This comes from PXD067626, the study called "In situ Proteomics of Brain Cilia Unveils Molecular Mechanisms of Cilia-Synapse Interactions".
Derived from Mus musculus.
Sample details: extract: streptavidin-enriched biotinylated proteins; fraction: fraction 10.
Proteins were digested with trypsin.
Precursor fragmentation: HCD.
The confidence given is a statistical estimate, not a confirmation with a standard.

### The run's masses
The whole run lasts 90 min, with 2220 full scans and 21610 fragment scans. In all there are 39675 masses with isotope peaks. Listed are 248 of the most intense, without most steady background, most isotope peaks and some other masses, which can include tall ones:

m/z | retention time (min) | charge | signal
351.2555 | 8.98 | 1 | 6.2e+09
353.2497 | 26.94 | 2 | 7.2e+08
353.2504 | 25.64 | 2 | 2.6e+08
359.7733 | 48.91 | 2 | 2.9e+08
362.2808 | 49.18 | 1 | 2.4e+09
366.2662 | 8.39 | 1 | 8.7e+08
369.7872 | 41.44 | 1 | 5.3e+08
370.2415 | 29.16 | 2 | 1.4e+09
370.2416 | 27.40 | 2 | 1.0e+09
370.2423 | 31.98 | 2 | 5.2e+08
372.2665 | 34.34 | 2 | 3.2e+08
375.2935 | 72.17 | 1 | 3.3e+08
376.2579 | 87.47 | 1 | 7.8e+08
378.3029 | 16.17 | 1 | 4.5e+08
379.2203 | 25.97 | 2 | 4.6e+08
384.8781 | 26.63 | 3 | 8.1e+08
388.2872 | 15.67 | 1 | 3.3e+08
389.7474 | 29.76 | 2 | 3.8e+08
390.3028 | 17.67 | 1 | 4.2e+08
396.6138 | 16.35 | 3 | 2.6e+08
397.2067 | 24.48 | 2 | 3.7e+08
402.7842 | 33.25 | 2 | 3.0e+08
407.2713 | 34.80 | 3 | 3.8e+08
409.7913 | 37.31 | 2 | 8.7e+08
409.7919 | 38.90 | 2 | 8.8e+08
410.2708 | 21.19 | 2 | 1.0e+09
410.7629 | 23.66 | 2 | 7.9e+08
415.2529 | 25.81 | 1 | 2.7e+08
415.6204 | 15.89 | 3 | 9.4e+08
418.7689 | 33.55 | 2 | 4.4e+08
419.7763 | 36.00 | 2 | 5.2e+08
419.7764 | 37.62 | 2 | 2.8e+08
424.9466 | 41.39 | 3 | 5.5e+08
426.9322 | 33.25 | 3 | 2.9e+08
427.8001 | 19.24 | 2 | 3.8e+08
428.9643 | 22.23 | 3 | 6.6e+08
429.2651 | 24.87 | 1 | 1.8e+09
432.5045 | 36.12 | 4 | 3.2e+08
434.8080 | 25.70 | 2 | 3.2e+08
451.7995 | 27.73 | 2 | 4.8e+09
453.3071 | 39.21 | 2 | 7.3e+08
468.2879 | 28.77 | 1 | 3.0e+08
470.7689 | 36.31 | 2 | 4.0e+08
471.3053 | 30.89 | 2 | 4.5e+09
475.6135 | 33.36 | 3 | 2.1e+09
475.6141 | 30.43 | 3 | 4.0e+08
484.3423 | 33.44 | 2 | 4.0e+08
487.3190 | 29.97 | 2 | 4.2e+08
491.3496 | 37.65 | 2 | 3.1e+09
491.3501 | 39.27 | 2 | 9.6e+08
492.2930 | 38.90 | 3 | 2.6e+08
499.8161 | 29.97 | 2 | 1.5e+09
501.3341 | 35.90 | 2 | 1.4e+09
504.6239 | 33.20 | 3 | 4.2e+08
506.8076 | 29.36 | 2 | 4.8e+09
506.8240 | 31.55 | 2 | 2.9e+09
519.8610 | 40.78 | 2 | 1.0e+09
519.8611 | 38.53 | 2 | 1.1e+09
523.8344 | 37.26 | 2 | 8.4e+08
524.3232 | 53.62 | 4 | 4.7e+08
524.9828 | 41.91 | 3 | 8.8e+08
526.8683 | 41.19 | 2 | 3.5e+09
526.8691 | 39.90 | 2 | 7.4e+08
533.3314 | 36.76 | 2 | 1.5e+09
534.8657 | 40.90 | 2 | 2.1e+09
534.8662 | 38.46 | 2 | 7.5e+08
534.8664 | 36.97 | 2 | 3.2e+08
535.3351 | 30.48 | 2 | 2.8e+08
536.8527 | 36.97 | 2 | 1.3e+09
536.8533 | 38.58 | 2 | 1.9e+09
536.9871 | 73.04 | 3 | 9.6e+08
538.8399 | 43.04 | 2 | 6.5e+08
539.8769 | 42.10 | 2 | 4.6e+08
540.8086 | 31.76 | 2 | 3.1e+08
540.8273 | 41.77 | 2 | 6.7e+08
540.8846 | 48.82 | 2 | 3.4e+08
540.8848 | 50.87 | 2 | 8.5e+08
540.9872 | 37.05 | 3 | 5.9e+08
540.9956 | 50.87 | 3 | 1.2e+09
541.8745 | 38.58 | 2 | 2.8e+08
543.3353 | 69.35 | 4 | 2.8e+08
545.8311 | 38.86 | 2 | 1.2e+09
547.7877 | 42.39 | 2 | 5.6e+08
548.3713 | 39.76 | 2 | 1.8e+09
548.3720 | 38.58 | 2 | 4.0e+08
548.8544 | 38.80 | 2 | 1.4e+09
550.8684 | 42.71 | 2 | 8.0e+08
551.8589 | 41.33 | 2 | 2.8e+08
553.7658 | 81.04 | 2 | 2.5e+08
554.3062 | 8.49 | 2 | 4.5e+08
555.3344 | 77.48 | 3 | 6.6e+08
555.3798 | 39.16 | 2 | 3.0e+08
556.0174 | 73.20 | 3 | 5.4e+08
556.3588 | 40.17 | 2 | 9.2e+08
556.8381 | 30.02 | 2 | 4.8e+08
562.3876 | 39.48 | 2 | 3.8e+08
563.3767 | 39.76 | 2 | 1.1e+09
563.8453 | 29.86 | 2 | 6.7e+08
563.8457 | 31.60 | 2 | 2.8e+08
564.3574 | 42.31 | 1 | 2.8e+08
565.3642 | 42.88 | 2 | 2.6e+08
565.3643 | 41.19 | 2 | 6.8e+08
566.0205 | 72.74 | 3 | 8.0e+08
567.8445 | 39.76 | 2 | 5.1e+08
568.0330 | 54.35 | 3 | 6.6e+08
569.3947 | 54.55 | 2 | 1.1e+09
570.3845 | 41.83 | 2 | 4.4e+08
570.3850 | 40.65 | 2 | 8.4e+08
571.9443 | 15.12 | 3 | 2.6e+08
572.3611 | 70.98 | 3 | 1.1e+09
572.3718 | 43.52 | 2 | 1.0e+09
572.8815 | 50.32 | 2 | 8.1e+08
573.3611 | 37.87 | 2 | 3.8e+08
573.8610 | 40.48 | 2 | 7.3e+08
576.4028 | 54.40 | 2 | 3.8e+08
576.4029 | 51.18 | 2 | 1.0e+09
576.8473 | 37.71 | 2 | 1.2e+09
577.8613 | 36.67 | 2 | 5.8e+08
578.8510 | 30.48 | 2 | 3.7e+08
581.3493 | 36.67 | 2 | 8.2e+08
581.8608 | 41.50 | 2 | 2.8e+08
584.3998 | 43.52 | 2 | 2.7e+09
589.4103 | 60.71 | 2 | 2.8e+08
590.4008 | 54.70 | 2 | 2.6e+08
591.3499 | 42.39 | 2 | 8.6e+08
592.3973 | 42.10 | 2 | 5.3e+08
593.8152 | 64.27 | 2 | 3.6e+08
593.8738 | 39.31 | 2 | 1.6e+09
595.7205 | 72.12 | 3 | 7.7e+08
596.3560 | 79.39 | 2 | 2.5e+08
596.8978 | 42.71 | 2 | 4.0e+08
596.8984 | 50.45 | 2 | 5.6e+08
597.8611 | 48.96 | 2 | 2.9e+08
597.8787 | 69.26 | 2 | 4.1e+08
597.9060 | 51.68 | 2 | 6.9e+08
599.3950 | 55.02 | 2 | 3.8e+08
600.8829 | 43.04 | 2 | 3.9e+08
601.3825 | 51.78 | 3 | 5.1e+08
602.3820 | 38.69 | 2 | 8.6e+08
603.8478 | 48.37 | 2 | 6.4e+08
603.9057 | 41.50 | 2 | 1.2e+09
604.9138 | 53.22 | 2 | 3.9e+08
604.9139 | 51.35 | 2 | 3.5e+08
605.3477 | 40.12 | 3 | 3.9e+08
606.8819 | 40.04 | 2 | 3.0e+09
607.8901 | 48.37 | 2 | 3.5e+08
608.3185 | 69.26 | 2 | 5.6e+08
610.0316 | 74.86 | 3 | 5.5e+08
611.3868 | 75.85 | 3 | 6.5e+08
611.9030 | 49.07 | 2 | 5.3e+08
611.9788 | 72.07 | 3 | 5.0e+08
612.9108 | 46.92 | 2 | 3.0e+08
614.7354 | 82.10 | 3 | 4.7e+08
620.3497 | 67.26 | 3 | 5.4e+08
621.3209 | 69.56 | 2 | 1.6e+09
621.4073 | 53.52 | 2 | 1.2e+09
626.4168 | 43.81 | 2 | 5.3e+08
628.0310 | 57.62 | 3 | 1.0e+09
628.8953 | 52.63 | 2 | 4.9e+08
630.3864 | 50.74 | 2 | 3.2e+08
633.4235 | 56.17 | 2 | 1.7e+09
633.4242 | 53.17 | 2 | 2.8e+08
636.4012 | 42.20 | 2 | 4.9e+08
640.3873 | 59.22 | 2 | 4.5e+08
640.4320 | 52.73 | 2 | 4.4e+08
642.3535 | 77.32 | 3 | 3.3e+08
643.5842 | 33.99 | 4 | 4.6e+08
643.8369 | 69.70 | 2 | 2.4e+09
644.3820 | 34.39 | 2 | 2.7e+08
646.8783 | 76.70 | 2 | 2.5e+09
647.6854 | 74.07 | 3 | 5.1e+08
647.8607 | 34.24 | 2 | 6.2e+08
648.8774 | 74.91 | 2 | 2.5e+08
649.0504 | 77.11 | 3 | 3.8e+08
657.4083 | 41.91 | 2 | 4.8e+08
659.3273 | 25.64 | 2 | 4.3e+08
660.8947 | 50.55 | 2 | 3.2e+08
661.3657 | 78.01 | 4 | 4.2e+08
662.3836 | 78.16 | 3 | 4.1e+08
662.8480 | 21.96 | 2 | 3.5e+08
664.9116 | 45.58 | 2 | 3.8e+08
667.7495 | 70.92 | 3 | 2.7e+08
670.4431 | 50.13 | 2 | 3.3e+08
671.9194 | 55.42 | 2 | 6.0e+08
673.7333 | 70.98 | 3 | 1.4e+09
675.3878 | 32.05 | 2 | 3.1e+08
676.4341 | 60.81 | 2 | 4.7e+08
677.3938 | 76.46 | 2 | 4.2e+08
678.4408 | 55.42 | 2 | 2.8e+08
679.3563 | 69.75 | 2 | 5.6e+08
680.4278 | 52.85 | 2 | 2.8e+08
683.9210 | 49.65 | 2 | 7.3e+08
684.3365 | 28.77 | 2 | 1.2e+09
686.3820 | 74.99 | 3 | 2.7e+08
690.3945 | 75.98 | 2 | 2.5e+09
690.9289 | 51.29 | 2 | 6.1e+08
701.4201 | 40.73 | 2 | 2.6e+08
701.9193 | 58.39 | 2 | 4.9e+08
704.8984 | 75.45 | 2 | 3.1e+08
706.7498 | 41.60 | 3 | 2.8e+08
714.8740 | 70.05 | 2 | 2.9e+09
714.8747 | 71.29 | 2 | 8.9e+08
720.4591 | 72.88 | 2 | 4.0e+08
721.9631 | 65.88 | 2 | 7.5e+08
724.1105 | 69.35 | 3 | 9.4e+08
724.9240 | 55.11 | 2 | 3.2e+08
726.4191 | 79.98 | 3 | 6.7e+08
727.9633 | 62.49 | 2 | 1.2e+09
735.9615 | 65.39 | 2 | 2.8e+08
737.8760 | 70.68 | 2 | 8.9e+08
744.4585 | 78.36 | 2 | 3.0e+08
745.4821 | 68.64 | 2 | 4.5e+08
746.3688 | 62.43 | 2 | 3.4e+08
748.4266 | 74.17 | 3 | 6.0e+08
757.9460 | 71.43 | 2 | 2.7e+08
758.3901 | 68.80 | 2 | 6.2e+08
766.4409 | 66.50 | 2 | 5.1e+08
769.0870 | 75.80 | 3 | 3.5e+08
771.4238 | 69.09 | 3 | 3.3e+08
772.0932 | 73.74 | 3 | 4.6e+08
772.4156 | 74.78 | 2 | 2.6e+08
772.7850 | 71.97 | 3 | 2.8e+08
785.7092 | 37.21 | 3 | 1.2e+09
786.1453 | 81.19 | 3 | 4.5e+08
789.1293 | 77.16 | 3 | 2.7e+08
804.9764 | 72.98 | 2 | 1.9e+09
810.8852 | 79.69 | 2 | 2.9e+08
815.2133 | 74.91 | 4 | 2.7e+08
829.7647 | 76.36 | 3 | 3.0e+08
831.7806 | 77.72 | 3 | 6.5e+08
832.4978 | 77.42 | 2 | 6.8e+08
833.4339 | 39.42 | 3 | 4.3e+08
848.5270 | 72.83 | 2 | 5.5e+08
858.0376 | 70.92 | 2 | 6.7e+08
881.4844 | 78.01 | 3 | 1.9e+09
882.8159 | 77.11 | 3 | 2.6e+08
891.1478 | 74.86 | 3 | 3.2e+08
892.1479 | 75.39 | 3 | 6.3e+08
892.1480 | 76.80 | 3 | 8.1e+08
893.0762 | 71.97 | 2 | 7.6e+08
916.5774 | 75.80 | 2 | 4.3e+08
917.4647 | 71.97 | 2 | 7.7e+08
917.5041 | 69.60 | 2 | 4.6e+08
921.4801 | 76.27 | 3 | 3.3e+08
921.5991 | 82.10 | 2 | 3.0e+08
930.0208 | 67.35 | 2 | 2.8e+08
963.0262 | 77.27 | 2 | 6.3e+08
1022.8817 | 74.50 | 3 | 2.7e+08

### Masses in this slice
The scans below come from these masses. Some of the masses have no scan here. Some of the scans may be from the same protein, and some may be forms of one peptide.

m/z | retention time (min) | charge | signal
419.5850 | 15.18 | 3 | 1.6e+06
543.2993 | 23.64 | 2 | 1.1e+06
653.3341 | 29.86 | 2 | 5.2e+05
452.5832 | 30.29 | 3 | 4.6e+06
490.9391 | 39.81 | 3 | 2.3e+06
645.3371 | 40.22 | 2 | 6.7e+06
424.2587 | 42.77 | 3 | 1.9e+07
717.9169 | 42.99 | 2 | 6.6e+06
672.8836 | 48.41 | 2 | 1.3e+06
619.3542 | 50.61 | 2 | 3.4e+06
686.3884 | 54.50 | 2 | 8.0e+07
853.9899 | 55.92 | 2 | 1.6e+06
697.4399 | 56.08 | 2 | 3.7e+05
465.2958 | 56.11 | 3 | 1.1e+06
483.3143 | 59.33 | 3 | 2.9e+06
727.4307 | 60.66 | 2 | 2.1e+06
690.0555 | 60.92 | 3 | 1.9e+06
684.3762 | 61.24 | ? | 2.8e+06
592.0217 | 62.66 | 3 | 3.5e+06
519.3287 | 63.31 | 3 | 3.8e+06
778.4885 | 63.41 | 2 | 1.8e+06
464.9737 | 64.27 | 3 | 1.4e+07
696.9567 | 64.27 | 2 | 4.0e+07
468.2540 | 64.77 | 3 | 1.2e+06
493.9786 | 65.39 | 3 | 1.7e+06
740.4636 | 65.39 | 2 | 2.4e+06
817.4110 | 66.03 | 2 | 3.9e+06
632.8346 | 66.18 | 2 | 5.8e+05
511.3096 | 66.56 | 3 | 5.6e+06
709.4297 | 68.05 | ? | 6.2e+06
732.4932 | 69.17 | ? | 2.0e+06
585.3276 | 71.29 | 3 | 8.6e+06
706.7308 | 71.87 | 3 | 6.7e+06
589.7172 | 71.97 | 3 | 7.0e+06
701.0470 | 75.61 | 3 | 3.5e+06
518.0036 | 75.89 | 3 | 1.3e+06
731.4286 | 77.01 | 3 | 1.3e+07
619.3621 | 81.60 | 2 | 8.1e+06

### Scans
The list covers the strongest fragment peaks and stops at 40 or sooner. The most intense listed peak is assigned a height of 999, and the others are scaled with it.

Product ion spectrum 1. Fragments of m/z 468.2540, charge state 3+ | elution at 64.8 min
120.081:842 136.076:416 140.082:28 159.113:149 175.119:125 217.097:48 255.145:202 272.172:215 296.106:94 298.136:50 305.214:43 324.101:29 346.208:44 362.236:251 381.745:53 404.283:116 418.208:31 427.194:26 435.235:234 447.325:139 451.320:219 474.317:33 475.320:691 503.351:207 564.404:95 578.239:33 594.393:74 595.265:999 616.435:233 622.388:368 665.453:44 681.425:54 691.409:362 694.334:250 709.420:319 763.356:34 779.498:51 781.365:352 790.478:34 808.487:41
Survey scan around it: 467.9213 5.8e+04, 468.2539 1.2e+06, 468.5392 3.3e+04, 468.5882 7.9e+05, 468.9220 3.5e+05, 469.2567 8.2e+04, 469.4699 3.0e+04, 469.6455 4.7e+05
Possible sequences:
- (+304.21)-GLFSVC(+57.02)YPR, confident
Fragment assignments: 175.12 = y1 | 272.17 = y2 | 435.24 = y3 | 595.27 = y4 | 298.14 = y4^2+ | 694.33 = y5 | 781.37 = y6 | 362.24 = b1 | 475.32 = b2 | 622.39 = b3 | 709.42 = b4 | 808.49 = b5 | 255.15 = y2-NH3 | 418.21 = y3-NH3 | 578.24 = y4-NH3 | 763.36 = y6-H2O | 691.41 = b4-H2O | 790.48 = b5-H2O | 447.33 = a2 | 594.39 = a3 | 681.43 = a4 | 296.11 = int(C(+57.02)Y-CO) | 324.10 = int(C(+57.02)Y) | 120.08 = Imm-F | 136.08 = Imm-Y | 305.21 = tag ion

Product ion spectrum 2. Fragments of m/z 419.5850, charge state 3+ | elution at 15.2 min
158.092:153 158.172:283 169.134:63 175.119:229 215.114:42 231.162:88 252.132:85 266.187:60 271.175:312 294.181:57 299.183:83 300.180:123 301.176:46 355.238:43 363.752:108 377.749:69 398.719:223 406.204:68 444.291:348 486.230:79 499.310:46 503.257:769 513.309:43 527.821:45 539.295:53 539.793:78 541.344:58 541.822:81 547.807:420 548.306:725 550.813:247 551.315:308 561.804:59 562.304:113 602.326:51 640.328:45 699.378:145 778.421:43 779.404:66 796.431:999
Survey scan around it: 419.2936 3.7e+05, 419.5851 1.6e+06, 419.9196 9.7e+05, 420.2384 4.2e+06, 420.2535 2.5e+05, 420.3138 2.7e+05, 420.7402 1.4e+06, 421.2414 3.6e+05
Possible sequences:
- (+304.21)-RPPVPSSGR, confident
Fragment assignments: 175.12 = y1 | 406.20 = y4 | 503.26 = y5 | 252.13 = y5^2+ | 602.33 = y6 | 699.38 = y7 | 796.43 = y8 | 398.72 = y8^2+ | 231.16 = b1^2+ | 377.75 = b4^2+ | 513.31 = b7^2+ | 541.82 = b8^2+ | 158.09 = y1-NH3 | 215.11 = y2-NH3 | 486.23 = y5-NH3 | 778.42 = y8-H2O | 779.40 = y8-NH3 | 541.34 = b2-NH3 | 271.18 = b2-NH3^2+ | 294.18 = int(PPV)

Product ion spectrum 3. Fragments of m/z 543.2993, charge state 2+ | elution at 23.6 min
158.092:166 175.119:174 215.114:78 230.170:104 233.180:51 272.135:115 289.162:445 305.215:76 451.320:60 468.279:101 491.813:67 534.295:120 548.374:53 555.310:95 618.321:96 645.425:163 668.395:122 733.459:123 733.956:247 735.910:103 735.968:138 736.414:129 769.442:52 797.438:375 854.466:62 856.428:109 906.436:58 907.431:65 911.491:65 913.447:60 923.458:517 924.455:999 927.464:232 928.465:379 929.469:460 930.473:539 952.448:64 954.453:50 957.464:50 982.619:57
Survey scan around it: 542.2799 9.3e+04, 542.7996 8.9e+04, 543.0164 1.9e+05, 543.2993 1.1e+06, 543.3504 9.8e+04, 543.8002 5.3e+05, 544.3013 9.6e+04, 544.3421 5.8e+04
Possible sequences:
- (+304.21)-YSLEGGR, fairly confident
Fragment assignments: 175.12 = y1 | 289.16 = y3 | 618.32 = y6 | 468.28 = b1 | 555.31 = b2 | 668.40 = b3 | 797.44 = b4 | 854.47 = b5 | 158.09 = y1-NH3 | 215.11 = y2-NH3 | 272.14 = y3-NH3 | 769.44 = a4 | 534.30 = precursor-H2O^2+ | 305.22 = tag ion

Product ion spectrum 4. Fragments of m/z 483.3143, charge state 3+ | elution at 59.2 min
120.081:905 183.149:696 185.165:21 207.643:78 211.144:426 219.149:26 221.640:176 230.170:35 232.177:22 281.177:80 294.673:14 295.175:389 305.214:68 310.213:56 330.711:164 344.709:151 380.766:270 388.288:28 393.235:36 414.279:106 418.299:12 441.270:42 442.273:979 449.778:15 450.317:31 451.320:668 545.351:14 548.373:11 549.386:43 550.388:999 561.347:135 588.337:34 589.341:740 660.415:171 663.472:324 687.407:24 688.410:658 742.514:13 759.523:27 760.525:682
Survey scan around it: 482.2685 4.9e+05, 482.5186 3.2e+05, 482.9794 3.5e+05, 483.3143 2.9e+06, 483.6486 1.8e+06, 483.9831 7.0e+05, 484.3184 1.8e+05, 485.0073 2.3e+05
Possible sequences:
- (+304.21)-HFVPLVK(+304.21), confident
Fragment assignments: 451.32 = y1 | 550.39 = y2 | 663.47 = y3 | 760.53 = y4 | 380.77 = y4^2+ | 442.27 = b1 | 221.64 = b1^2+ | 589.34 = b2 | 295.18 = b2^2+ | 688.41 = b3 | 344.71 = b3^2+ | 393.24 = b4^2+ | 449.78 = b5^2+ | 742.51 = y4-H2O | 414.28 = a1 | 561.35 = a2 | 660.42 = a3 | 183.15 = int(PL-CO) | 211.14 = int(PL) | 310.21 = int(VPL) | 120.08 = Imm-F | 305.21 = tag ion

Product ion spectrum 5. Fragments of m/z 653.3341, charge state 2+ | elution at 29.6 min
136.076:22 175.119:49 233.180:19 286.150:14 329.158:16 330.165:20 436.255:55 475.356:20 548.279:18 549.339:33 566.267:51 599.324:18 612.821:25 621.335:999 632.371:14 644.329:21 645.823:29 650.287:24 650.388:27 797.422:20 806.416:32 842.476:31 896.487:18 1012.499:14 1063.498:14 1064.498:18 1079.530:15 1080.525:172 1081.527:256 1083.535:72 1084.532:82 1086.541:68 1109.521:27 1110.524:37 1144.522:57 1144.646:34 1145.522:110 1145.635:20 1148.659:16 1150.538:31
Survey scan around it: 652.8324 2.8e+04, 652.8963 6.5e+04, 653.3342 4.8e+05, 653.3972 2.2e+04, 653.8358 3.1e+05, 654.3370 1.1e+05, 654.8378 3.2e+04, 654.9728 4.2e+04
Possible sequences:
- (+304.21)-MITM(+15.99)YGNR, fairly confident
Fragment assignments: 175.12 = y1 | 436.26 = b1 | 549.34 = b2 | 650.39 = b3 | 797.42 = b4 | 329.16 = y3-NH3 | 806.42 = y7-CH4SO | 632.37 = b3-H2O | 896.49 = b5-CH4SO | 621.34 = precursor-CH4SO^2+ | 644.33 = precursor-H2O^2+ | 136.08 = Imm-Y

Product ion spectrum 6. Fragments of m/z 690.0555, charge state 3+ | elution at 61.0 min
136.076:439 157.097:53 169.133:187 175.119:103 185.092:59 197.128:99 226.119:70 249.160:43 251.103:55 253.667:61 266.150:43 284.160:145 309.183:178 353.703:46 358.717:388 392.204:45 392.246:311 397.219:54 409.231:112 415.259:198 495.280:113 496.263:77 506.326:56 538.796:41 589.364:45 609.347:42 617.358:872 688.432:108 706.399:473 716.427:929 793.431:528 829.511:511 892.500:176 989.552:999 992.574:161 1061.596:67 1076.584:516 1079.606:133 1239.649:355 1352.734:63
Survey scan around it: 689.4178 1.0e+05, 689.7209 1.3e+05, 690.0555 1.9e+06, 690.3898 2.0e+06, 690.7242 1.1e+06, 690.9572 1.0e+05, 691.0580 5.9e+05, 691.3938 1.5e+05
Possible sequences:
- (+304.21)-SPQVLYSPVSPLSPHR, confident
Fragment assignments: 175.12 = y1 | 409.23 = y3 | 496.26 = y4 | 609.35 = y5 | 706.40 = y6 | 353.70 = y6^2+ | 793.43 = y7 | 397.22 = y7^2+ | 892.50 = y8 | 989.55 = y9 | 495.28 = y9^2+ | 1076.58 = y10 | 538.80 = y10^2+ | 1239.65 = y11 | 1352.73 = y12 | 392.25 = b1 | 617.36 = b3 | 716.43 = b4 | 829.51 = b5 | 992.57 = b6 | 1079.61 = b7 | 392.20 = y3-NH3 | 1061.60 = b7-H2O | 589.36 = a3 | 688.43 = a4 | 157.10 = int(SP-CO) | 169.13 = int(PV-CO) | 185.09 = int(SP) | 197.13 = int(PV) | 226.12 = int(PQ) | 251.10 = int(YS) | 266.15 = int(SPV-H2O) | 284.16 = int(SPV) | 136.08 = Imm-Y

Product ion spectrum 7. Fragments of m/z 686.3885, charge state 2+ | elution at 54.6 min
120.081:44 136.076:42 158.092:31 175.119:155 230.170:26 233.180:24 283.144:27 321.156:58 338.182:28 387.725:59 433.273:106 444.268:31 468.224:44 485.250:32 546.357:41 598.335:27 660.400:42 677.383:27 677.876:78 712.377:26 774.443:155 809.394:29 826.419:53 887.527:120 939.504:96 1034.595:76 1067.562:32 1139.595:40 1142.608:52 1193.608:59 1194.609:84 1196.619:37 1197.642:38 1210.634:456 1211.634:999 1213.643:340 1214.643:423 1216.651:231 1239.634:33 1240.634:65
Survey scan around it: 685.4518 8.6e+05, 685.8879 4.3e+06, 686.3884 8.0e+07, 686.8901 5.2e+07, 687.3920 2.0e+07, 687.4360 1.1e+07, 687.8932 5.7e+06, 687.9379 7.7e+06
Possible sequences:
- (+304.21)-QINNIFYR, confident
Fragment assignments: 175.12 = y1 | 338.18 = y2 | 485.25 = y3 | 598.34 = y4 | 712.38 = y5 | 826.42 = y6 | 939.50 = y7 | 433.27 = b1 | 546.36 = b2 | 660.40 = b3 | 774.44 = b4 | 887.53 = b5 | 1034.60 = b6 | 158.09 = y1-NH3 | 321.16 = y2-NH3 | 468.22 = y3-NH3 | 809.39 = y6-NH3 | 677.38 = precursor-H2O^2+ | 677.88 = precursor-NH3^2+ | 120.08 = Imm-F | 136.08 = Imm-Y

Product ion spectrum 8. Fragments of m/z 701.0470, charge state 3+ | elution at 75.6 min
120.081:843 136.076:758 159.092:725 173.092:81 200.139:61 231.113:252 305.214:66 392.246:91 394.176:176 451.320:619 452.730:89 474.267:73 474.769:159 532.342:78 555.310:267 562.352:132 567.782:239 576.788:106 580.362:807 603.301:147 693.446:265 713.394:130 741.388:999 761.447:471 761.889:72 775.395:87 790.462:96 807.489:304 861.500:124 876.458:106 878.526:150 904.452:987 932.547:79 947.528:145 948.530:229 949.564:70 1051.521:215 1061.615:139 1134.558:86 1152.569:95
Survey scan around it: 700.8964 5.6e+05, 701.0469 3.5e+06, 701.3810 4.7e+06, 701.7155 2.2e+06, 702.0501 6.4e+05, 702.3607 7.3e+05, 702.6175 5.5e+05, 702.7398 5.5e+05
Possible sequences:
- (+304.21)-SYWYFTAANLEK(+304.21), confident
Fragment assignments: 451.32 = y1 | 580.36 = y2 | 693.45 = y3 | 807.49 = y4 | 878.53 = y5 | 949.56 = y6 | 392.25 = b1 | 555.31 = b2 | 741.39 = b3 | 904.45 = b4 | 1051.52 = b5 | 1152.57 = b6 | 562.35 = y2-H2O | 790.46 = y4-NH3 | 861.50 = y5-NH3 | 1134.56 = b6-H2O | 713.39 = a3 | 876.46 = a4 | 173.09 = int(TA) | 120.08 = Imm-F | 136.08 = Imm-Y | 159.09 = Imm-W | 305.21 = tag ion

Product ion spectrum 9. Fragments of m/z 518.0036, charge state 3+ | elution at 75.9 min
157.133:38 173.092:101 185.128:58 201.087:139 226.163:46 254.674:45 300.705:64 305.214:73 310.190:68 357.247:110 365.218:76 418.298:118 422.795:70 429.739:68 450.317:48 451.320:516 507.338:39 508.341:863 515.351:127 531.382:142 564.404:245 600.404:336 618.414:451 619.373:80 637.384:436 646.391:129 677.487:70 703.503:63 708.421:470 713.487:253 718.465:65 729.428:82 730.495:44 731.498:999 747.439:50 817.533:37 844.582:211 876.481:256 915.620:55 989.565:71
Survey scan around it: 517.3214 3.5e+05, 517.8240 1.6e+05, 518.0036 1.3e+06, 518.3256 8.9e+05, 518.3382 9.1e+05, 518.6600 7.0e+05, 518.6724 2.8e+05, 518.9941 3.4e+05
Possible sequences:
- (+304.21)-IISIIAEGK(+304.21), confident
Fragment assignments: 451.32 = y1 | 226.16 = y1^2+ | 508.34 = y2 | 254.67 = y2^2+ | 637.38 = y3 | 708.42 = y4 | 418.30 = b1 | 531.38 = b2 | 618.41 = b3 | 731.50 = b4 | 844.58 = b5 | 915.62 = b6 | 619.37 = y3-H2O | 310.19 = y3-H2O^2+ | 600.40 = b3-H2O | 713.49 = b4-H2O | 703.50 = a4 | 157.13 = int(IA-CO) | 173.09 = int(AE-CO) | 185.13 = int(IA) | 201.09 = int(AE) | 305.21 = tag ion

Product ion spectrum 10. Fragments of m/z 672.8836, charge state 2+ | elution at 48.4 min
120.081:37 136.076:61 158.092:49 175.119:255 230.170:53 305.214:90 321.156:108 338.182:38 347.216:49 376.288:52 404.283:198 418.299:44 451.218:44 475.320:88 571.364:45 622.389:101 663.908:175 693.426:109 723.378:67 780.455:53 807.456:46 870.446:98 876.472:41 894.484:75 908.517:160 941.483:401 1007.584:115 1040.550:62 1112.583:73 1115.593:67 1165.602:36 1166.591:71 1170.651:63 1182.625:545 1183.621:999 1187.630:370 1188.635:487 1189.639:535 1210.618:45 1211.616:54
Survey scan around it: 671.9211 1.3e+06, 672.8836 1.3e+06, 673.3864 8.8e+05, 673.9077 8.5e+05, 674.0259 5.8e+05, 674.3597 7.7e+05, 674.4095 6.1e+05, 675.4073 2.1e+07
Possible sequences:
- (+304.21)-VAFASQVYR, confident
Fragment assignments: 175.12 = y1 | 338.18 = y2 | 723.38 = y6 | 870.45 = y7 | 941.48 = y8 | 404.28 = b1 | 475.32 = b2 | 622.39 = b3 | 693.43 = b4 | 780.46 = b5 | 908.52 = b6 | 1007.58 = b7 | 1170.65 = b8 | 158.09 = y1-NH3 | 321.16 = y2-NH3 | 376.29 = a1 | 120.08 = Imm-F | 136.08 = Imm-Y | 305.21 = tag ion

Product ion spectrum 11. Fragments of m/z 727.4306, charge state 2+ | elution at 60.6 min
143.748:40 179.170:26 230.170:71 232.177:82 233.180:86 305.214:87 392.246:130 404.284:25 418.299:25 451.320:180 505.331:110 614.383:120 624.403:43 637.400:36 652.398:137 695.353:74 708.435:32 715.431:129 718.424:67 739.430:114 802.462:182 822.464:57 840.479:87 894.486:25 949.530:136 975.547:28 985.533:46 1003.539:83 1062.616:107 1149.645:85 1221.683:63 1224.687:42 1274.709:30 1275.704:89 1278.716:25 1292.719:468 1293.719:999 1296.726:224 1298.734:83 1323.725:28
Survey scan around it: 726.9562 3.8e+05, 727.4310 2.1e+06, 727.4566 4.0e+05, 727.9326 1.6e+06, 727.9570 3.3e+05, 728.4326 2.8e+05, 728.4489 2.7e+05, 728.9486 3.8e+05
Possible sequences:
- (+304.21)-SLFSTYK(+304.21), confident
Fragment assignments: 451.32 = y1 | 614.38 = y2 | 715.43 = y3 | 802.46 = y4 | 949.53 = y5 | 1062.62 = y6 | 392.25 = b1 | 505.33 = b2 | 652.40 = b3 | 739.43 = b4 | 840.48 = b5 | 1003.54 = b6 | 822.46 = b5-H2O | 985.53 = b6-H2O | 624.40 = a3 | 975.55 = a6 | 718.42 = precursor-H2O^2+ | 305.21 = tag ion

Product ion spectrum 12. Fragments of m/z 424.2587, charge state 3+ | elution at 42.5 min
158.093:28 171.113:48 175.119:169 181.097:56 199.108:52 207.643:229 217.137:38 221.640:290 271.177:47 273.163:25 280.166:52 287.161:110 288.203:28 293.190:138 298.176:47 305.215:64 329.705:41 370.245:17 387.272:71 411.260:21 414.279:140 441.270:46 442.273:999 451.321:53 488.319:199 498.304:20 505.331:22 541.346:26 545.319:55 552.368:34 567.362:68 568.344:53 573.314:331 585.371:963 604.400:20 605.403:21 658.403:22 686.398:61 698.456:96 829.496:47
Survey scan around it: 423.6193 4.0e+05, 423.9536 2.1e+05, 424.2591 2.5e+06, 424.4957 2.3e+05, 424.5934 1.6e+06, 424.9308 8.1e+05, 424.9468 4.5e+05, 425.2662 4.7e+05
Possible sequences:
- (+304.21)-HMLPTVLR, confident
Fragment assignments: 175.12 = y1 | 288.20 = y2 | 387.27 = y3 | 488.32 = y4 | 585.37 = y5 | 293.19 = y5^2+ | 698.46 = y6 | 829.50 = y7 | 442.27 = b1 | 221.64 = b1^2+ | 573.31 = b2 | 287.16 = b2^2+ | 686.40 = b3 | 158.09 = y1-NH3 | 271.18 = y2-NH3 | 370.25 = y3-NH3 | 567.36 = y5-H2O | 568.34 = y5-NH3 | 414.28 = a1 | 545.32 = a2 | 658.40 = a3 | 171.11 = int(PT-CO) | 181.10 = int(PT-H2O) | 199.11 = int(PT) | 280.17 = int(PTV-H2O) | 298.18 = int(PTV) | 411.26 = int(LPTV) | 305.22 = tag ion

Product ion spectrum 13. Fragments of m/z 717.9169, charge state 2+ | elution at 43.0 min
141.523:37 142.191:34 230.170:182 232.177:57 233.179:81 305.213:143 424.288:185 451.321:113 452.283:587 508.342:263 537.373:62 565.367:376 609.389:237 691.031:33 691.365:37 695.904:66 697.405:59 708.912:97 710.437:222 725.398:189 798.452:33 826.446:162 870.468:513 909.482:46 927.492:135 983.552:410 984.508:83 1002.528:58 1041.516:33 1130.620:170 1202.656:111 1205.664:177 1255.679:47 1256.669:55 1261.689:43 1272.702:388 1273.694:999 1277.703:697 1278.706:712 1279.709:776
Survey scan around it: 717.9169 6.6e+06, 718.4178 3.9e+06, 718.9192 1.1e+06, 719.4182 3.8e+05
Possible sequences:
- (+304.21)-FIC(+57.02)TTGK(+304.21), confident
Fragment assignments: 451.32 = y1 | 508.34 = y2 | 609.39 = y3 | 710.44 = y4 | 870.47 = y5 | 983.55 = y6 | 452.28 = b1 | 565.37 = b2 | 725.40 = b3 | 826.45 = b4 | 927.49 = b5 | 984.51 = b6 | 909.48 = b5-H2O | 424.29 = a1 | 537.37 = a2 | 697.41 = a3 | 798.45 = a4 | 708.91 = precursor-H2O^2+ | 305.21 = tag ion

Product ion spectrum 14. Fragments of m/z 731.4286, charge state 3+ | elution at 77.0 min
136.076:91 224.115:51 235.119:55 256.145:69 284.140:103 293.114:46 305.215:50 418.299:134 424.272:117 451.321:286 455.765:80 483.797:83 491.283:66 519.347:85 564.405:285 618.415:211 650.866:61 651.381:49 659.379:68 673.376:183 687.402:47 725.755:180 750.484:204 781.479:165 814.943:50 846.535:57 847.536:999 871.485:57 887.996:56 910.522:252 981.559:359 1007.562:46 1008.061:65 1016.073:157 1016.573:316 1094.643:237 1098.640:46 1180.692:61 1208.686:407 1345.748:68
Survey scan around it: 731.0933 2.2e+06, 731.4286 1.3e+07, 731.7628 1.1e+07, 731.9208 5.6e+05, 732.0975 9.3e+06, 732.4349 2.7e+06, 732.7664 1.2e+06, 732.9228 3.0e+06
Possible sequences:
- (+304.21)-ITVYEALNHPWLK(+304.21), confident
Fragment assignments: 451.32 = y1 | 564.41 = y2 | 750.48 = y3 | 847.54 = y4 | 424.27 = y4^2+ | 1098.64 = y6 | 888.00 = y12^2+ | 418.30 = b1 | 519.35 = b2 | 618.42 = b3 | 781.48 = b4 | 910.52 = b5 | 981.56 = b6 | 1094.64 = b7 | 1208.69 = b8 | 1345.75 = b9 | 673.38 = b9^2+ | 814.94 = b11^2+ | 871.49 = b12^2+ | 1180.69 = a8 | 725.76 = precursor-NH3^3+ | 235.12 = int(HP) | 256.15 = int(PW-CO) | 284.14 = int(PW) | 293.11 = int(YE) | 136.08 = Imm-Y | 305.22 = tag ion

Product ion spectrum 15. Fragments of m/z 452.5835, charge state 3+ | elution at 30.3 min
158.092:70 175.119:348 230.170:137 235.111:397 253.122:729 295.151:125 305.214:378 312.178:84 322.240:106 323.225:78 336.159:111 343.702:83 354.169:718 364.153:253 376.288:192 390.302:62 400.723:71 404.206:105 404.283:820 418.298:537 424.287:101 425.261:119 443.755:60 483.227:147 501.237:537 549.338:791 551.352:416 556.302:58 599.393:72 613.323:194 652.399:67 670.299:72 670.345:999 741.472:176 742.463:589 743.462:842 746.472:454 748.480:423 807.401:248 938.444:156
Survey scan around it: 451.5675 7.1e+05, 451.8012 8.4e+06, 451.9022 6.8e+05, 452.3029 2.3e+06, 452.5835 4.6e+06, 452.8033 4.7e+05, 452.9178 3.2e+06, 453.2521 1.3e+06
Possible sequences:
- (+304.21)-IMHGGMIHR, confident
Fragment assignments: 175.12 = y1 | 312.18 = y2 | 425.26 = y3 | 556.30 = y4 | 613.32 = y5 | 670.35 = y6 | 807.40 = y7 | 404.21 = y7^2+ | 938.44 = y8 | 418.30 = b1 | 549.34 = b2 | 343.70 = b3^2+ | 400.72 = b5^2+ | 158.09 = y1-NH3 | 295.15 = y2-NH3 | 390.30 = a1 | 305.21 = tag ion

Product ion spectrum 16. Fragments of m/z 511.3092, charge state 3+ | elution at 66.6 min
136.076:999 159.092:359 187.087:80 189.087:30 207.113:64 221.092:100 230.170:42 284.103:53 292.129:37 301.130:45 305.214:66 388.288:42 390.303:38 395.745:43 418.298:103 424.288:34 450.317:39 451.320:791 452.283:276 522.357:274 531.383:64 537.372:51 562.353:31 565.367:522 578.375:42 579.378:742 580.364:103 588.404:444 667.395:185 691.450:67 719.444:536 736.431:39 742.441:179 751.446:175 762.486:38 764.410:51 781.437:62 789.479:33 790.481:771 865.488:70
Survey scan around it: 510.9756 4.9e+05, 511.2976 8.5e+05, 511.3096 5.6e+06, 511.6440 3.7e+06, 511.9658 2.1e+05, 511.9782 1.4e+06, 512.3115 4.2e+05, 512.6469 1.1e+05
Possible sequences:
- (+304.21)-IIGMAYGAK(+304.21), confident
Fragment assignments: 451.32 = y1 | 522.36 = y2 | 579.38 = y3 | 742.44 = y4 | 418.30 = b1 | 531.38 = b2 | 588.40 = b3 | 719.44 = b4 | 790.48 = b5 | 562.35 = y3-NH3 | 390.30 = a1 | 691.45 = a4 | 762.49 = a5 | 221.09 = int(YG) | 292.13 = int(AYG) | 136.08 = Imm-Y | 305.21 = tag ion

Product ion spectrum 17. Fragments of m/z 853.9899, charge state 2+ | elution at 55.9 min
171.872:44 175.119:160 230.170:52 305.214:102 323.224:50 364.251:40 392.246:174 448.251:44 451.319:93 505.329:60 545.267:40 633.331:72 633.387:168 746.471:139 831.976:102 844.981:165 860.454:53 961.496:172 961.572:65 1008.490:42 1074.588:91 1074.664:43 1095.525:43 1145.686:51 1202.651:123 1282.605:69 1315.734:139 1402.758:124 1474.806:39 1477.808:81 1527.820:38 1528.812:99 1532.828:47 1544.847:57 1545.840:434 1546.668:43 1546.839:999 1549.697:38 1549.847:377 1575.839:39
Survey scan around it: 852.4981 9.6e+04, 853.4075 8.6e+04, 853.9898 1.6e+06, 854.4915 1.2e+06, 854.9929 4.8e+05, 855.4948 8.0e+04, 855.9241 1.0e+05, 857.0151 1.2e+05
Possible sequences:
- (+304.21)-SLQITNIANATTR, confident
Fragment assignments: 175.12 = y1 | 448.25 = y4 | 633.33 = y6 | 860.45 = y8 | 961.50 = y9 | 1074.59 = y10 | 1202.65 = y11 | 1315.73 = y12 | 392.25 = b1 | 505.33 = b2 | 633.39 = b3 | 746.47 = b4 | 961.57 = b6 | 1145.69 = b8 | 545.27 = y5-NH3 | 364.25 = a1 | 844.98 = precursor-H2O^2+ | 305.21 = tag ion

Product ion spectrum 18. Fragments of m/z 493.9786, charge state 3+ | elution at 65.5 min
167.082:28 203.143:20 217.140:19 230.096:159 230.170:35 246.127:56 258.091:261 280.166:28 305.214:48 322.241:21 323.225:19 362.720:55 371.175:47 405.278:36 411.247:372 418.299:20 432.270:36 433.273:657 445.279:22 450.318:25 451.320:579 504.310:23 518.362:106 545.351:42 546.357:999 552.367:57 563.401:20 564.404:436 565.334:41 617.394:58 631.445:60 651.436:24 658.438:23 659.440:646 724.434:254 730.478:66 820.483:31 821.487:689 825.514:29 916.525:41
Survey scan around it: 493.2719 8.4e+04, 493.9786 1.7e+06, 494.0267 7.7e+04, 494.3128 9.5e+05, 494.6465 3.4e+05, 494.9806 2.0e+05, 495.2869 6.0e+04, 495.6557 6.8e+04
Possible sequences:
- (+304.21)-QILPC(+57.02)IK(+304.21), confident
Fragment assignments: 451.32 = y1 | 564.40 = y2 | 724.43 = y3 | 362.72 = y3^2+ | 821.49 = y4 | 411.25 = y4^2+ | 433.27 = b1 | 546.36 = b2 | 659.44 = b3 | 916.53 = b5 | 405.28 = a1 | 518.36 = a2 | 631.45 = a3 | 230.10 = int(PC(+57.02)-CO) | 258.09 = int(PC(+57.02)) | 371.18 = int(LPC(+57.02)) | 305.21 = tag ion

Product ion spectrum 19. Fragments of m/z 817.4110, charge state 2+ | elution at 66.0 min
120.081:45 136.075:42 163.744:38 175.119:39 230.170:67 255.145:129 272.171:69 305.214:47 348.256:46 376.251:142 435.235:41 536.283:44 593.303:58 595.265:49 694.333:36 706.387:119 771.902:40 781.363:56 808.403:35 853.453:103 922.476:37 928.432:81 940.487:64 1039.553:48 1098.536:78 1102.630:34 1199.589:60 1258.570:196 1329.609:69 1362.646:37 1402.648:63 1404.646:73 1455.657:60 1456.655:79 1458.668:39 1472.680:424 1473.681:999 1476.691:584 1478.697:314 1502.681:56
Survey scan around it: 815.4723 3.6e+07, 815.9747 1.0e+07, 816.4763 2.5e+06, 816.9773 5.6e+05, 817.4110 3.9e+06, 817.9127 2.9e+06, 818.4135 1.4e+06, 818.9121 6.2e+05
Compared with scan 1, this peptide measures about 231.07 Da heavier. Recurring here: that scan's y1, y2, y3, y4, y5 and y6. Moved by the same mass: that scan's b1 to 593.30 (b3 here), b2 to 706.39 (b4 here), b3 to 853.45 (b5 here), b4 to 940.49 (b6 here), b5 to 1039.55 (b7 here).
Possible sequences:
- (+304.21)-AC(+57.02)GLFSVC(+57.02)YPR, confident
Fragment assignments: 175.12 = y1 | 272.17 = y2 | 435.24 = y3 | 595.27 = y4 | 694.33 = y5 | 781.36 = y6 | 928.43 = y7 | 1098.54 = y9 | 1258.57 = y10 | 376.25 = b1 | 536.28 = b2 | 593.30 = b3 | 706.39 = b4 | 853.45 = b5 | 940.49 = b6 | 1039.55 = b7 | 1199.59 = b8 | 1362.65 = b9 | 255.15 = y2-NH3 | 922.48 = b6-H2O | 348.26 = a1 | 808.40 = precursor-H2O^2+ | 120.08 = Imm-F | 136.08 = Imm-Y | 305.21 = tag ion

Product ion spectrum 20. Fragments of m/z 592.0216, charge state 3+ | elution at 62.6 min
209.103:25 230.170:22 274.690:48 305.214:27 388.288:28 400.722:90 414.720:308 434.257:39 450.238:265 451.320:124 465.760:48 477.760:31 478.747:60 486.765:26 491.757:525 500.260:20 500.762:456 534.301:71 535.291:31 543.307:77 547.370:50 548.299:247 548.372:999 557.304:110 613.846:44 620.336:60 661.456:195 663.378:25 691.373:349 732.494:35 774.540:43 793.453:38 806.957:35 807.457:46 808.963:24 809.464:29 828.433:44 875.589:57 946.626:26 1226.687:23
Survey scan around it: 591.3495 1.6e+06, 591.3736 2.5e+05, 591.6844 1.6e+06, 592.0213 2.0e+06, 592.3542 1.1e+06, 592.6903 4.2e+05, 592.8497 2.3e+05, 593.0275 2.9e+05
Possible sequences:
- (+304.21)-EWAHATIIPK(+304.21), confident
Fragment assignments: 451.32 = y1 | 548.37 = y2 | 274.69 = y2^2+ | 661.46 = y3 | 774.54 = y4 | 875.59 = y5 | 946.63 = y6 | 434.26 = b1 | 620.34 = b2 | 691.37 = b3 | 828.43 = b4 | 414.72 = b4^2+ | 450.24 = b5^2+ | 500.76 = b6^2+ | 557.30 = b7^2+ | 1226.69 = b8 | 613.85 = b8^2+ | 491.76 = b6-H2O^2+ | 548.30 = b7-H2O^2+ | 663.38 = a3 | 209.10 = int(AH) | 305.21 = tag ion

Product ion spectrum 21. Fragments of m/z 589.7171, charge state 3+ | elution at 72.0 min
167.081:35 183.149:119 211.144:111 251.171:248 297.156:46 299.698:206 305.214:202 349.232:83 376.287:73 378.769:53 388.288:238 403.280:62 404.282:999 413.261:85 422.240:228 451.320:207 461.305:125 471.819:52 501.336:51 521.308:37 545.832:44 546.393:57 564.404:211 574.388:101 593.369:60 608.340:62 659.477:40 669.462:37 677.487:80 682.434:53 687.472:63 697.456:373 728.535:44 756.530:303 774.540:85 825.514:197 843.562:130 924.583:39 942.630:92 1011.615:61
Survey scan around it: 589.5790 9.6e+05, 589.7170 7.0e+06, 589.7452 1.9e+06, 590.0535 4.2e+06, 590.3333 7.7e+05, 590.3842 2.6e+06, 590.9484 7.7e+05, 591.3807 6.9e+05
Possible sequences: not identified

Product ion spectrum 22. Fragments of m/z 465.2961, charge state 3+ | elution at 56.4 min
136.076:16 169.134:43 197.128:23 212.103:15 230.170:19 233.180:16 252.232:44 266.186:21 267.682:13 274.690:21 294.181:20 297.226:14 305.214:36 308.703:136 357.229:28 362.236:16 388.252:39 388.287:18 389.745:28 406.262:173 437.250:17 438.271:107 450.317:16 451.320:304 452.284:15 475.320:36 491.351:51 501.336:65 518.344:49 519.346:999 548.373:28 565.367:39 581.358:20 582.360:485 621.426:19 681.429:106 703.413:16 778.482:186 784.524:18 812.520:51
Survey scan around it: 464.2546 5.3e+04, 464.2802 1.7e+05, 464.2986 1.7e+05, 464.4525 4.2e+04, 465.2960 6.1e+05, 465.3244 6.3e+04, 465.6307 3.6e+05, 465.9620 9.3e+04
Possible sequences:
- (+304.21)-TLPPVMK(+304.21), confident
Fragment assignments: 451.32 = y1 | 582.36 = y2 | 681.43 = y3 | 778.48 = y4 | 389.75 = y4^2+ | 438.27 = y5^2+ | 406.26 = b1 | 519.35 = b2 | 812.52 = b5 | 501.34 = b2-H2O | 491.35 = a2 | 784.52 = a5 | 169.13 = int(PV-CO) | 197.13 = int(PV) | 294.18 = int(PPV) | 305.21 = tag ion

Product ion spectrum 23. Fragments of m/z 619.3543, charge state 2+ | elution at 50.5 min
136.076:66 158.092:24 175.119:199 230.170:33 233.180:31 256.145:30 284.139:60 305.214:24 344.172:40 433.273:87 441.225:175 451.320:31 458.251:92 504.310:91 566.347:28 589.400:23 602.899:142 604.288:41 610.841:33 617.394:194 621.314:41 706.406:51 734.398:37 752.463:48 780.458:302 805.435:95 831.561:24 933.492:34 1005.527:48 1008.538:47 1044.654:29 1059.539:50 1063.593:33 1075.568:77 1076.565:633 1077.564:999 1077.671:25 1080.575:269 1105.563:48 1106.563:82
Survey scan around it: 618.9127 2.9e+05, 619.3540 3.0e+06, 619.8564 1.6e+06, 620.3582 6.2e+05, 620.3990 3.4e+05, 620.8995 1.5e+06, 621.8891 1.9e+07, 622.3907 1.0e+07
Possible sequences:
- (+304.21)-QALYPWR, confident
Fragment assignments: 175.12 = y1 | 458.25 = y3 | 621.31 = y4 | 734.40 = y5 | 805.44 = y6 | 433.27 = b1 | 504.31 = b2 | 617.39 = b3 | 780.46 = b4 | 1063.59 = b6 | 158.09 = y1-NH3 | 344.17 = y2-NH3 | 441.23 = y3-NH3 | 604.29 = y4-NH3 | 589.40 = a3 | 752.46 = a4 | 610.84 = precursor-NH3^2+ | 136.08 = Imm-Y | 305.21 = tag ion

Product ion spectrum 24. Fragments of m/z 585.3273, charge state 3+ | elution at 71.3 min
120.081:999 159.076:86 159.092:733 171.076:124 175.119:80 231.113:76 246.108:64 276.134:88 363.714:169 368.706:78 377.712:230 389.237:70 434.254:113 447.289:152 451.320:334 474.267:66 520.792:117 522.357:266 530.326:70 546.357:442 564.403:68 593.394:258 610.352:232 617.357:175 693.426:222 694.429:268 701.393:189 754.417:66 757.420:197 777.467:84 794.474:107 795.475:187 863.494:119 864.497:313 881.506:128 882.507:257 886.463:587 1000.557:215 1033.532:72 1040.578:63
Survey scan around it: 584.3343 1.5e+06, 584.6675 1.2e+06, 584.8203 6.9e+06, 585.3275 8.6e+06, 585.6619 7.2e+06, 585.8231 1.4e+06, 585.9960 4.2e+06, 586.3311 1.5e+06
Possible sequences:
- (+304.21)-PQSHLWNLLGER, fairly confident
Fragment assignments: 175.12 = y1 | 474.27 = y4 | 701.39 = y6 | 1000.56 = y8 | 530.33 = b2 | 617.36 = b3 | 754.42 = b4 | 377.71 = b4^2+ | 434.25 = b5^2+ | 368.71 = b4-H2O^2+ | 159.09 = Imm-W

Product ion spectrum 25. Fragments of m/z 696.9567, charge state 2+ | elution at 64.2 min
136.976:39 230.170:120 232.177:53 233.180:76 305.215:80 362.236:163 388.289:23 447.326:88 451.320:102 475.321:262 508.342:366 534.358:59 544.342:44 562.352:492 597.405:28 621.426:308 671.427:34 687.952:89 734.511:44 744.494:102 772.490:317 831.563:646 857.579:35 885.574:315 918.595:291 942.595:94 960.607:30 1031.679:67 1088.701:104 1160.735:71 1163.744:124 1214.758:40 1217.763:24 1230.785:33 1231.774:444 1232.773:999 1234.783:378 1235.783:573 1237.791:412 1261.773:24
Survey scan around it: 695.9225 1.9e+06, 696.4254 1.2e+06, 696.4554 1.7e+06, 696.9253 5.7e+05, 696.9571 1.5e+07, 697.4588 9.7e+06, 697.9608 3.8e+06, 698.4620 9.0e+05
Possible sequences:
- (+304.21)-GLSPILGK(+304.21), confident
Fragment assignments: 451.32 = y1 | 508.34 = y2 | 621.43 = y3 | 734.51 = y4 | 831.56 = y5 | 918.60 = y6 | 1031.68 = y7 | 362.24 = b1 | 475.32 = b2 | 562.35 = b3 | 772.49 = b5 | 885.57 = b6 | 942.60 = b7 | 544.34 = b3-H2O | 447.33 = a2 | 534.36 = a3 | 744.49 = a5 | 857.58 = a6 | 687.95 = precursor-H2O^2+ | 305.22 = tag ion

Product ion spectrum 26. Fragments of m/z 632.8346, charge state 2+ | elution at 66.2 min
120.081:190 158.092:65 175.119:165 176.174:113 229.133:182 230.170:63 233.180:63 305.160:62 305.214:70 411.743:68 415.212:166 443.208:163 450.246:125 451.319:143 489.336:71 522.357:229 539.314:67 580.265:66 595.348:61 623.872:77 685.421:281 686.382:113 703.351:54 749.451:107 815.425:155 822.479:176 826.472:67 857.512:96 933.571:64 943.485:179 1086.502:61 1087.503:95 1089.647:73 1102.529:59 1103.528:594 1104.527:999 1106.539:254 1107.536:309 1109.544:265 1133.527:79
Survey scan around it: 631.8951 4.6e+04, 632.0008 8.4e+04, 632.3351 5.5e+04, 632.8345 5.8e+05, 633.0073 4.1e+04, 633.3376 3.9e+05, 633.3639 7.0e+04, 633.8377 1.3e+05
Possible sequences:
- (+304.21)-SFFEQFR, confident
Fragment assignments: 175.12 = y1 | 450.25 = y3 | 539.31 = b2 | 686.38 = b3 | 815.43 = b4 | 943.49 = b5 | 158.09 = y1-NH3 | 305.16 = y2-NH3 | 120.08 = Imm-F | 305.21 = tag ion

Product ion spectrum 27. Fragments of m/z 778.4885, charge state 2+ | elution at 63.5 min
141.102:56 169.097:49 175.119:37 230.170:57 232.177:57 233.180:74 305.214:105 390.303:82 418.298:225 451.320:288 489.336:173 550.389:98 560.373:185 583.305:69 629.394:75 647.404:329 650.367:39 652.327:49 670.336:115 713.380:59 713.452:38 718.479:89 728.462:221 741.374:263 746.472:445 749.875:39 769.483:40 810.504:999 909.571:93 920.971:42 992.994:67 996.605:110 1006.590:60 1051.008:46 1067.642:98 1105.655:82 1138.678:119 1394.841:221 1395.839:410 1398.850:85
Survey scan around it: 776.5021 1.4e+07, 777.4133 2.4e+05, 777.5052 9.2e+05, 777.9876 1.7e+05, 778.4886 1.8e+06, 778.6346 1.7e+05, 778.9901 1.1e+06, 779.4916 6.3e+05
Possible sequences:
- (+304.21)-LAASVPYVK(+304.21), confident
Fragment assignments: 451.32 = y1 | 550.39 = y2 | 713.45 = y3 | 810.50 = y4 | 909.57 = y5 | 996.61 = y6 | 1067.64 = y7 | 1138.68 = y8 | 418.30 = b1 | 489.34 = b2 | 560.37 = b3 | 647.40 = b4 | 746.47 = b5 | 1006.59 = b7 | 1105.66 = b8 | 629.39 = b4-H2O | 728.46 = b5-H2O | 390.30 = a1 | 718.48 = a5 | 769.48 = precursor-H2O^2+ | 305.21 = tag ion

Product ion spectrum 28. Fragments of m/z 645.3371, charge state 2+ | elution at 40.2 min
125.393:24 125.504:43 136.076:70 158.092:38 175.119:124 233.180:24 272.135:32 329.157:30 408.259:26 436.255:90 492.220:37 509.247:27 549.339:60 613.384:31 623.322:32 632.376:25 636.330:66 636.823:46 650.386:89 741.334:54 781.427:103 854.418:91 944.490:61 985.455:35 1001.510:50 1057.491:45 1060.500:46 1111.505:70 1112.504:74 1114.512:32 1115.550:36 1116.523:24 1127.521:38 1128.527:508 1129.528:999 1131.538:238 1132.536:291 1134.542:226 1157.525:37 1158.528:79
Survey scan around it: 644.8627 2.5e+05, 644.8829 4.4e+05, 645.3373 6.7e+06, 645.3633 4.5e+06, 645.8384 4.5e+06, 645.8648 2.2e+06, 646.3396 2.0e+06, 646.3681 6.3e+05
Against scan 5, the neutral mass is about 15.99 Da lighter. The peaks in common include scan 5's b1, b2, b3 and y1. Moved by the same mass: that scan's b4 to 781.43.
Possible sequences:
- (+304.21)-MITMYGNR, confident
Fragment assignments: 175.12 = y1 | 509.25 = y4 | 741.33 = y6 | 854.42 = y7 | 436.26 = b1 | 549.34 = b2 | 650.39 = b3 | 781.43 = b4 | 944.49 = b5 | 1001.51 = b6 | 1115.55 = b7 | 158.09 = y1-NH3 | 272.14 = y2-NH3 | 329.16 = y3-NH3 | 492.22 = y4-NH3 | 632.38 = b3-H2O | 408.26 = a1 | 636.33 = precursor-H2O^2+ | 636.82 = precursor-NH3^2+ | 136.08 = Imm-Y

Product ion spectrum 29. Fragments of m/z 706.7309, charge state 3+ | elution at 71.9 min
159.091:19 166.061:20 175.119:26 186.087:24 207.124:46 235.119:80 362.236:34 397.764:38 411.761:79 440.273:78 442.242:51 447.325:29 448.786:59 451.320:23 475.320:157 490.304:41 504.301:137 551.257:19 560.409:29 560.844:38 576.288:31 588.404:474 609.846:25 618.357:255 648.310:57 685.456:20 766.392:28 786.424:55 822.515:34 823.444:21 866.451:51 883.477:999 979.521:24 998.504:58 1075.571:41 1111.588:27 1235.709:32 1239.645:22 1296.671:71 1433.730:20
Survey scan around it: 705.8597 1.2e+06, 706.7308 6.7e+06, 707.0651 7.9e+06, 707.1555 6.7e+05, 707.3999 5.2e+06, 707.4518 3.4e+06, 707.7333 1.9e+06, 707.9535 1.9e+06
Possible sequences:
- (+304.21)-GLLPHGQLDPPLWSQR, confident
Fragment assignments: 175.12 = y1 | 576.29 = y4 | 786.42 = y6 | 883.48 = y7 | 442.24 = y7^2+ | 998.50 = y8 | 1111.59 = y9 | 1239.65 = y10 | 1296.67 = y11 | 1433.73 = y12 | 362.24 = b1 | 475.32 = b2 | 588.40 = b3 | 685.46 = b4 | 822.52 = b5 | 411.76 = b5^2+ | 440.27 = b6^2+ | 504.30 = b7^2+ | 560.84 = b8^2+ | 1235.71 = b9 | 618.36 = b9^2+ | 866.45 = y7-NH3 | 609.85 = b9-NH3^2+ | 447.33 = a2 | 560.41 = a3 | 186.09 = int(GQ) | 207.12 = int(PH-CO) | 235.12 = int(PH) | 648.31 = int(PHGQLD) | 159.09 = Imm-W

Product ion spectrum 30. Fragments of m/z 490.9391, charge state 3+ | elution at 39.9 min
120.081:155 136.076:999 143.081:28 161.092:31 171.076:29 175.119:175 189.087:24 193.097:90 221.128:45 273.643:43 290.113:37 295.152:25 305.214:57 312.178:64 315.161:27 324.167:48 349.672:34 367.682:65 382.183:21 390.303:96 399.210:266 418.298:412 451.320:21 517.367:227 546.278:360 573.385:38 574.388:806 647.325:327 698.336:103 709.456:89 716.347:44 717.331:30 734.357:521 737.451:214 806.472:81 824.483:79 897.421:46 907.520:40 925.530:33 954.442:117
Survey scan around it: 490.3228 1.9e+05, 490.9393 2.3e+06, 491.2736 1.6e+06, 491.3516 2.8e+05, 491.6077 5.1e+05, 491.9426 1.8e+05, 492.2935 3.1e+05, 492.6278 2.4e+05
Possible sequences:
- (+304.21)-LVGYSTFSHR, confident
Fragment assignments: 175.12 = y1 | 312.18 = y2 | 399.21 = y3 | 546.28 = y4 | 273.64 = y4^2+ | 647.33 = y5 | 324.17 = y5^2+ | 734.36 = y6 | 367.68 = y6^2+ | 897.42 = y7 | 954.44 = y8 | 418.30 = b1 | 517.37 = b2 | 574.39 = b3 | 737.45 = b4 | 824.48 = b5 | 925.53 = b6 | 295.15 = y2-NH3 | 382.18 = y3-NH3 | 315.16 = y5-H2O^2+ | 716.35 = y6-H2O | 717.33 = y6-NH3 | 806.47 = b5-H2O | 907.52 = b6-H2O | 390.30 = a1 | 709.46 = a4 | 161.09 = int(ST-CO) | 171.08 = int(ST-H2O) | 189.09 = int(ST) | 120.08 = Imm-F | 136.08 = Imm-Y | 305.21 = tag ion

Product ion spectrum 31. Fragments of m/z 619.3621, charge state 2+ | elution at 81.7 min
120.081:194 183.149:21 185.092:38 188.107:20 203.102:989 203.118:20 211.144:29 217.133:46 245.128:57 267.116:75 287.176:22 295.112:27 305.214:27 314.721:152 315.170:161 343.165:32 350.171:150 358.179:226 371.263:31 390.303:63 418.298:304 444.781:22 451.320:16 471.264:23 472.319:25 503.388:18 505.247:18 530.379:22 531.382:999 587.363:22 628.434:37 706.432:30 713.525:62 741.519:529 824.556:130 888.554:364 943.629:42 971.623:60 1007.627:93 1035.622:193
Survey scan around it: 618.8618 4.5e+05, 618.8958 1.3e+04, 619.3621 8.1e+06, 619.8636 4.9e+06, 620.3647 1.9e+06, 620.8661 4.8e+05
Possible sequences:
- (+304.21)-ILPIM(+15.99)FPS, confident
Fragment assignments: 203.10 = y2 | 350.17 = y3 | 418.30 = b1 | 531.38 = b2 | 628.43 = b3 | 741.52 = b4 | 888.55 = b5 | 1035.62 = b6 | 185.09 = y2-H2O | 824.56 = b5-CH4SO | 971.62 = b6-CH4SO | 390.30 = a1 | 503.39 = a2 | 713.53 = a4 | 1007.63 = a6 | 587.36 = precursor-CH4SO^2+ | 183.15 = int(LP-CO) | 211.14 = int(LP) | 217.13 = int(FP-CO) | 245.13 = int(FP) | 267.12 = int(M(+15.99)F-CO) | 295.11 = int(M(+15.99)F) | 358.18 = int(PIM(+15.99)) | 471.26 = int(LPIM(+15.99)) | 505.25 = int(PIM(+15.99)F) | 120.08 = Imm-F | 305.21 = tag ion

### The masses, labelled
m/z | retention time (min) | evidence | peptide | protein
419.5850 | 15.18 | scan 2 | (+304.21)-RPPVPSSGR | Ank2
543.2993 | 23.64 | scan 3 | (+304.21)-YSLEGGR | Ank2
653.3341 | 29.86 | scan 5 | (+304.21)-MITM(+15.99)YGNR | Xpo7
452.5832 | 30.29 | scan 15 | (+304.21)-IMHGGMIHR | Cask
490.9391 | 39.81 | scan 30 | (+304.21)-LVGYSTFSHR | Mipep
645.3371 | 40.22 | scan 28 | (+304.21)-MITMYGNR | Xpo7
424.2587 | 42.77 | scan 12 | (+304.21)-HMLPTVLR | Ppp2r1a
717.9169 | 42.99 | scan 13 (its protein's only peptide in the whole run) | (+304.21)-FIC(+57.02)TTGK(+304.21) | GFP (rests on one peptide)
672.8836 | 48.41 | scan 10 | (+304.21)-VAFASQVYR | Ank2
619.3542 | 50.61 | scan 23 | (+304.21)-QALYPWR | Itsn1
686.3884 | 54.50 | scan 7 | (+304.21)-QINNIFYR | Ppp2r5c
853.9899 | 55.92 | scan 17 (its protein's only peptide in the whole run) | (+304.21)-SLQITNIANATTR | Hadh (rests on one peptide)
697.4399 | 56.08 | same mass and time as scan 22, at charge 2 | (+304.21)-TLPPVMK(+304.21) | Itsn1
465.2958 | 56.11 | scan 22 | (+304.21)-TLPPVMK(+304.21) | Itsn1
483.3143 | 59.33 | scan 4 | (+304.21)-HFVPLVK(+304.21) | Ppp2r1a (or a close relative)
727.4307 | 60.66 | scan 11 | (+304.21)-SLFSTYK(+304.21) | Ranbp6
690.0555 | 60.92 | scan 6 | (+304.21)-SPQVLYSPVSPLSPHR | Bsn
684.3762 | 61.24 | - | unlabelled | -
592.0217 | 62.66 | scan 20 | (+304.21)-EWAHATIIPK(+304.21) | Ppp2r1a
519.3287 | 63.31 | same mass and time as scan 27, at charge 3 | (+304.21)-LAASVPYVK(+304.21) | Xpo7
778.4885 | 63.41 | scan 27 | (+304.21)-LAASVPYVK(+304.21) | Xpo7
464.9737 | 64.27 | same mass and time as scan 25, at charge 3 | (+304.21)-GLSPILGK(+304.21) | Ppp2r1a
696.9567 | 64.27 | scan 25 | (+304.21)-GLSPILGK(+304.21) | Ppp2r1a
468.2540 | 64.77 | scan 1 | (+304.21)-GLFSVC(+57.02)YPR | Ppp2r1a (or a close relative)
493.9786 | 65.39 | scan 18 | (+304.21)-QILPC(+57.02)IK(+304.21) | Ppp2r1a
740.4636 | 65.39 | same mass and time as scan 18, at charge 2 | (+304.21)-QILPC(+57.02)IK(+304.21) | Ppp2r1a
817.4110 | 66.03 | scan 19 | (+304.21)-AC(+57.02)GLFSVC(+57.02)YPR | Ppp2r1a (or a close relative)
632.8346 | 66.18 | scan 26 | (+304.21)-SFFEQFR | Xpo7
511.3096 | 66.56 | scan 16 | (+304.21)-IIGMAYGAK(+304.21) | Atp5me
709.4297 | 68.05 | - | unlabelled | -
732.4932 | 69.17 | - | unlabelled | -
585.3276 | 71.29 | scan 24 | (+304.21)-PQSHLWNLLGER | Mipep
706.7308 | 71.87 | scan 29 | (+304.21)-GLLPHGQLDPPLWSQR | Sgsm1
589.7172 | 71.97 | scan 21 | unlabelled | -
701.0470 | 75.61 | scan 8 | (+304.21)-SYWYFTAANLEK(+304.21) | Sgsm1
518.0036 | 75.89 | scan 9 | (+304.21)-IISIIAEGK(+304.21) | Ranbp6
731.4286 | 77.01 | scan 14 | (+304.21)-ITVYEALNHPWLK(+304.21) | Cask
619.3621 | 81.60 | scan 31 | (+304.21)-ILPIM(+15.99)FPS | Ppp2r5c

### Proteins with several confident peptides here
- Scans 1, 4, 12, 18, 19, 20 and 25: 7 peptides of Serine/threonine-protein phosphatase 2A 65 kDa regulatory subunit A alpha isoform (Ppp2r1a, Q76MZ3). These scans cover residues 127-133, 147-157, 325-331, 351-358, 476-485 and 520-527 of its 589 residues. 3 of the peptides could also come from a close relative.
- Scans 2, 3 and 10: 3 peptides of Ankyrin-2 (Ank2, Q8C8R3). These scans cover residues 889-895, 1278-1286 and 1873-1881 of its 3898 residues.
- Scans 5, 26, 27 and 28: 3 peptides of Exportin-7 (Xpo7, Q9EPK7). These scans cover residues 387-395, 552-558 and 805-812 of its 1087 residues.
- Scans 7 and 31: 2 peptides of Serine/threonine-protein phosphatase 2A 56 kDa regulatory subunit gamma isoform (Ppp2r5c, Q60996). These scans cover residues 203-210 and 366-373 of its 524 residues.
- Scans 8 and 29: 2 peptides of Small G protein signaling modulator 1 (Sgsm1, Q8BPQ7). These scans cover residues 369-384 and 894-905 of its 1093 residues.
- Scans 9 and 11: 2 peptides of Ran-binding protein 6 (Ranbp6, Q8BIV3). These scans cover residues 856-862 and 1046-1054 of its 1105 residues.
- Scans 14 and 15: 2 peptides of Peripheral plasma membrane protein CASK (Cask, O70589). These scans cover residues 265-277 and 518-526 of its 926 residues.
- Scans 22 and 23: 2 peptides of Intersectin-1 (Itsn1, Q9Z0R4). These scans cover residues 97-103 and 912-918 of its 1714 residues.
- Scans 24 and 30: 2 peptides of Mitochondrial intermediate peptidase (Mipep, A6H611). These scans cover residues 49-60 and 293-302 of its 711 residues.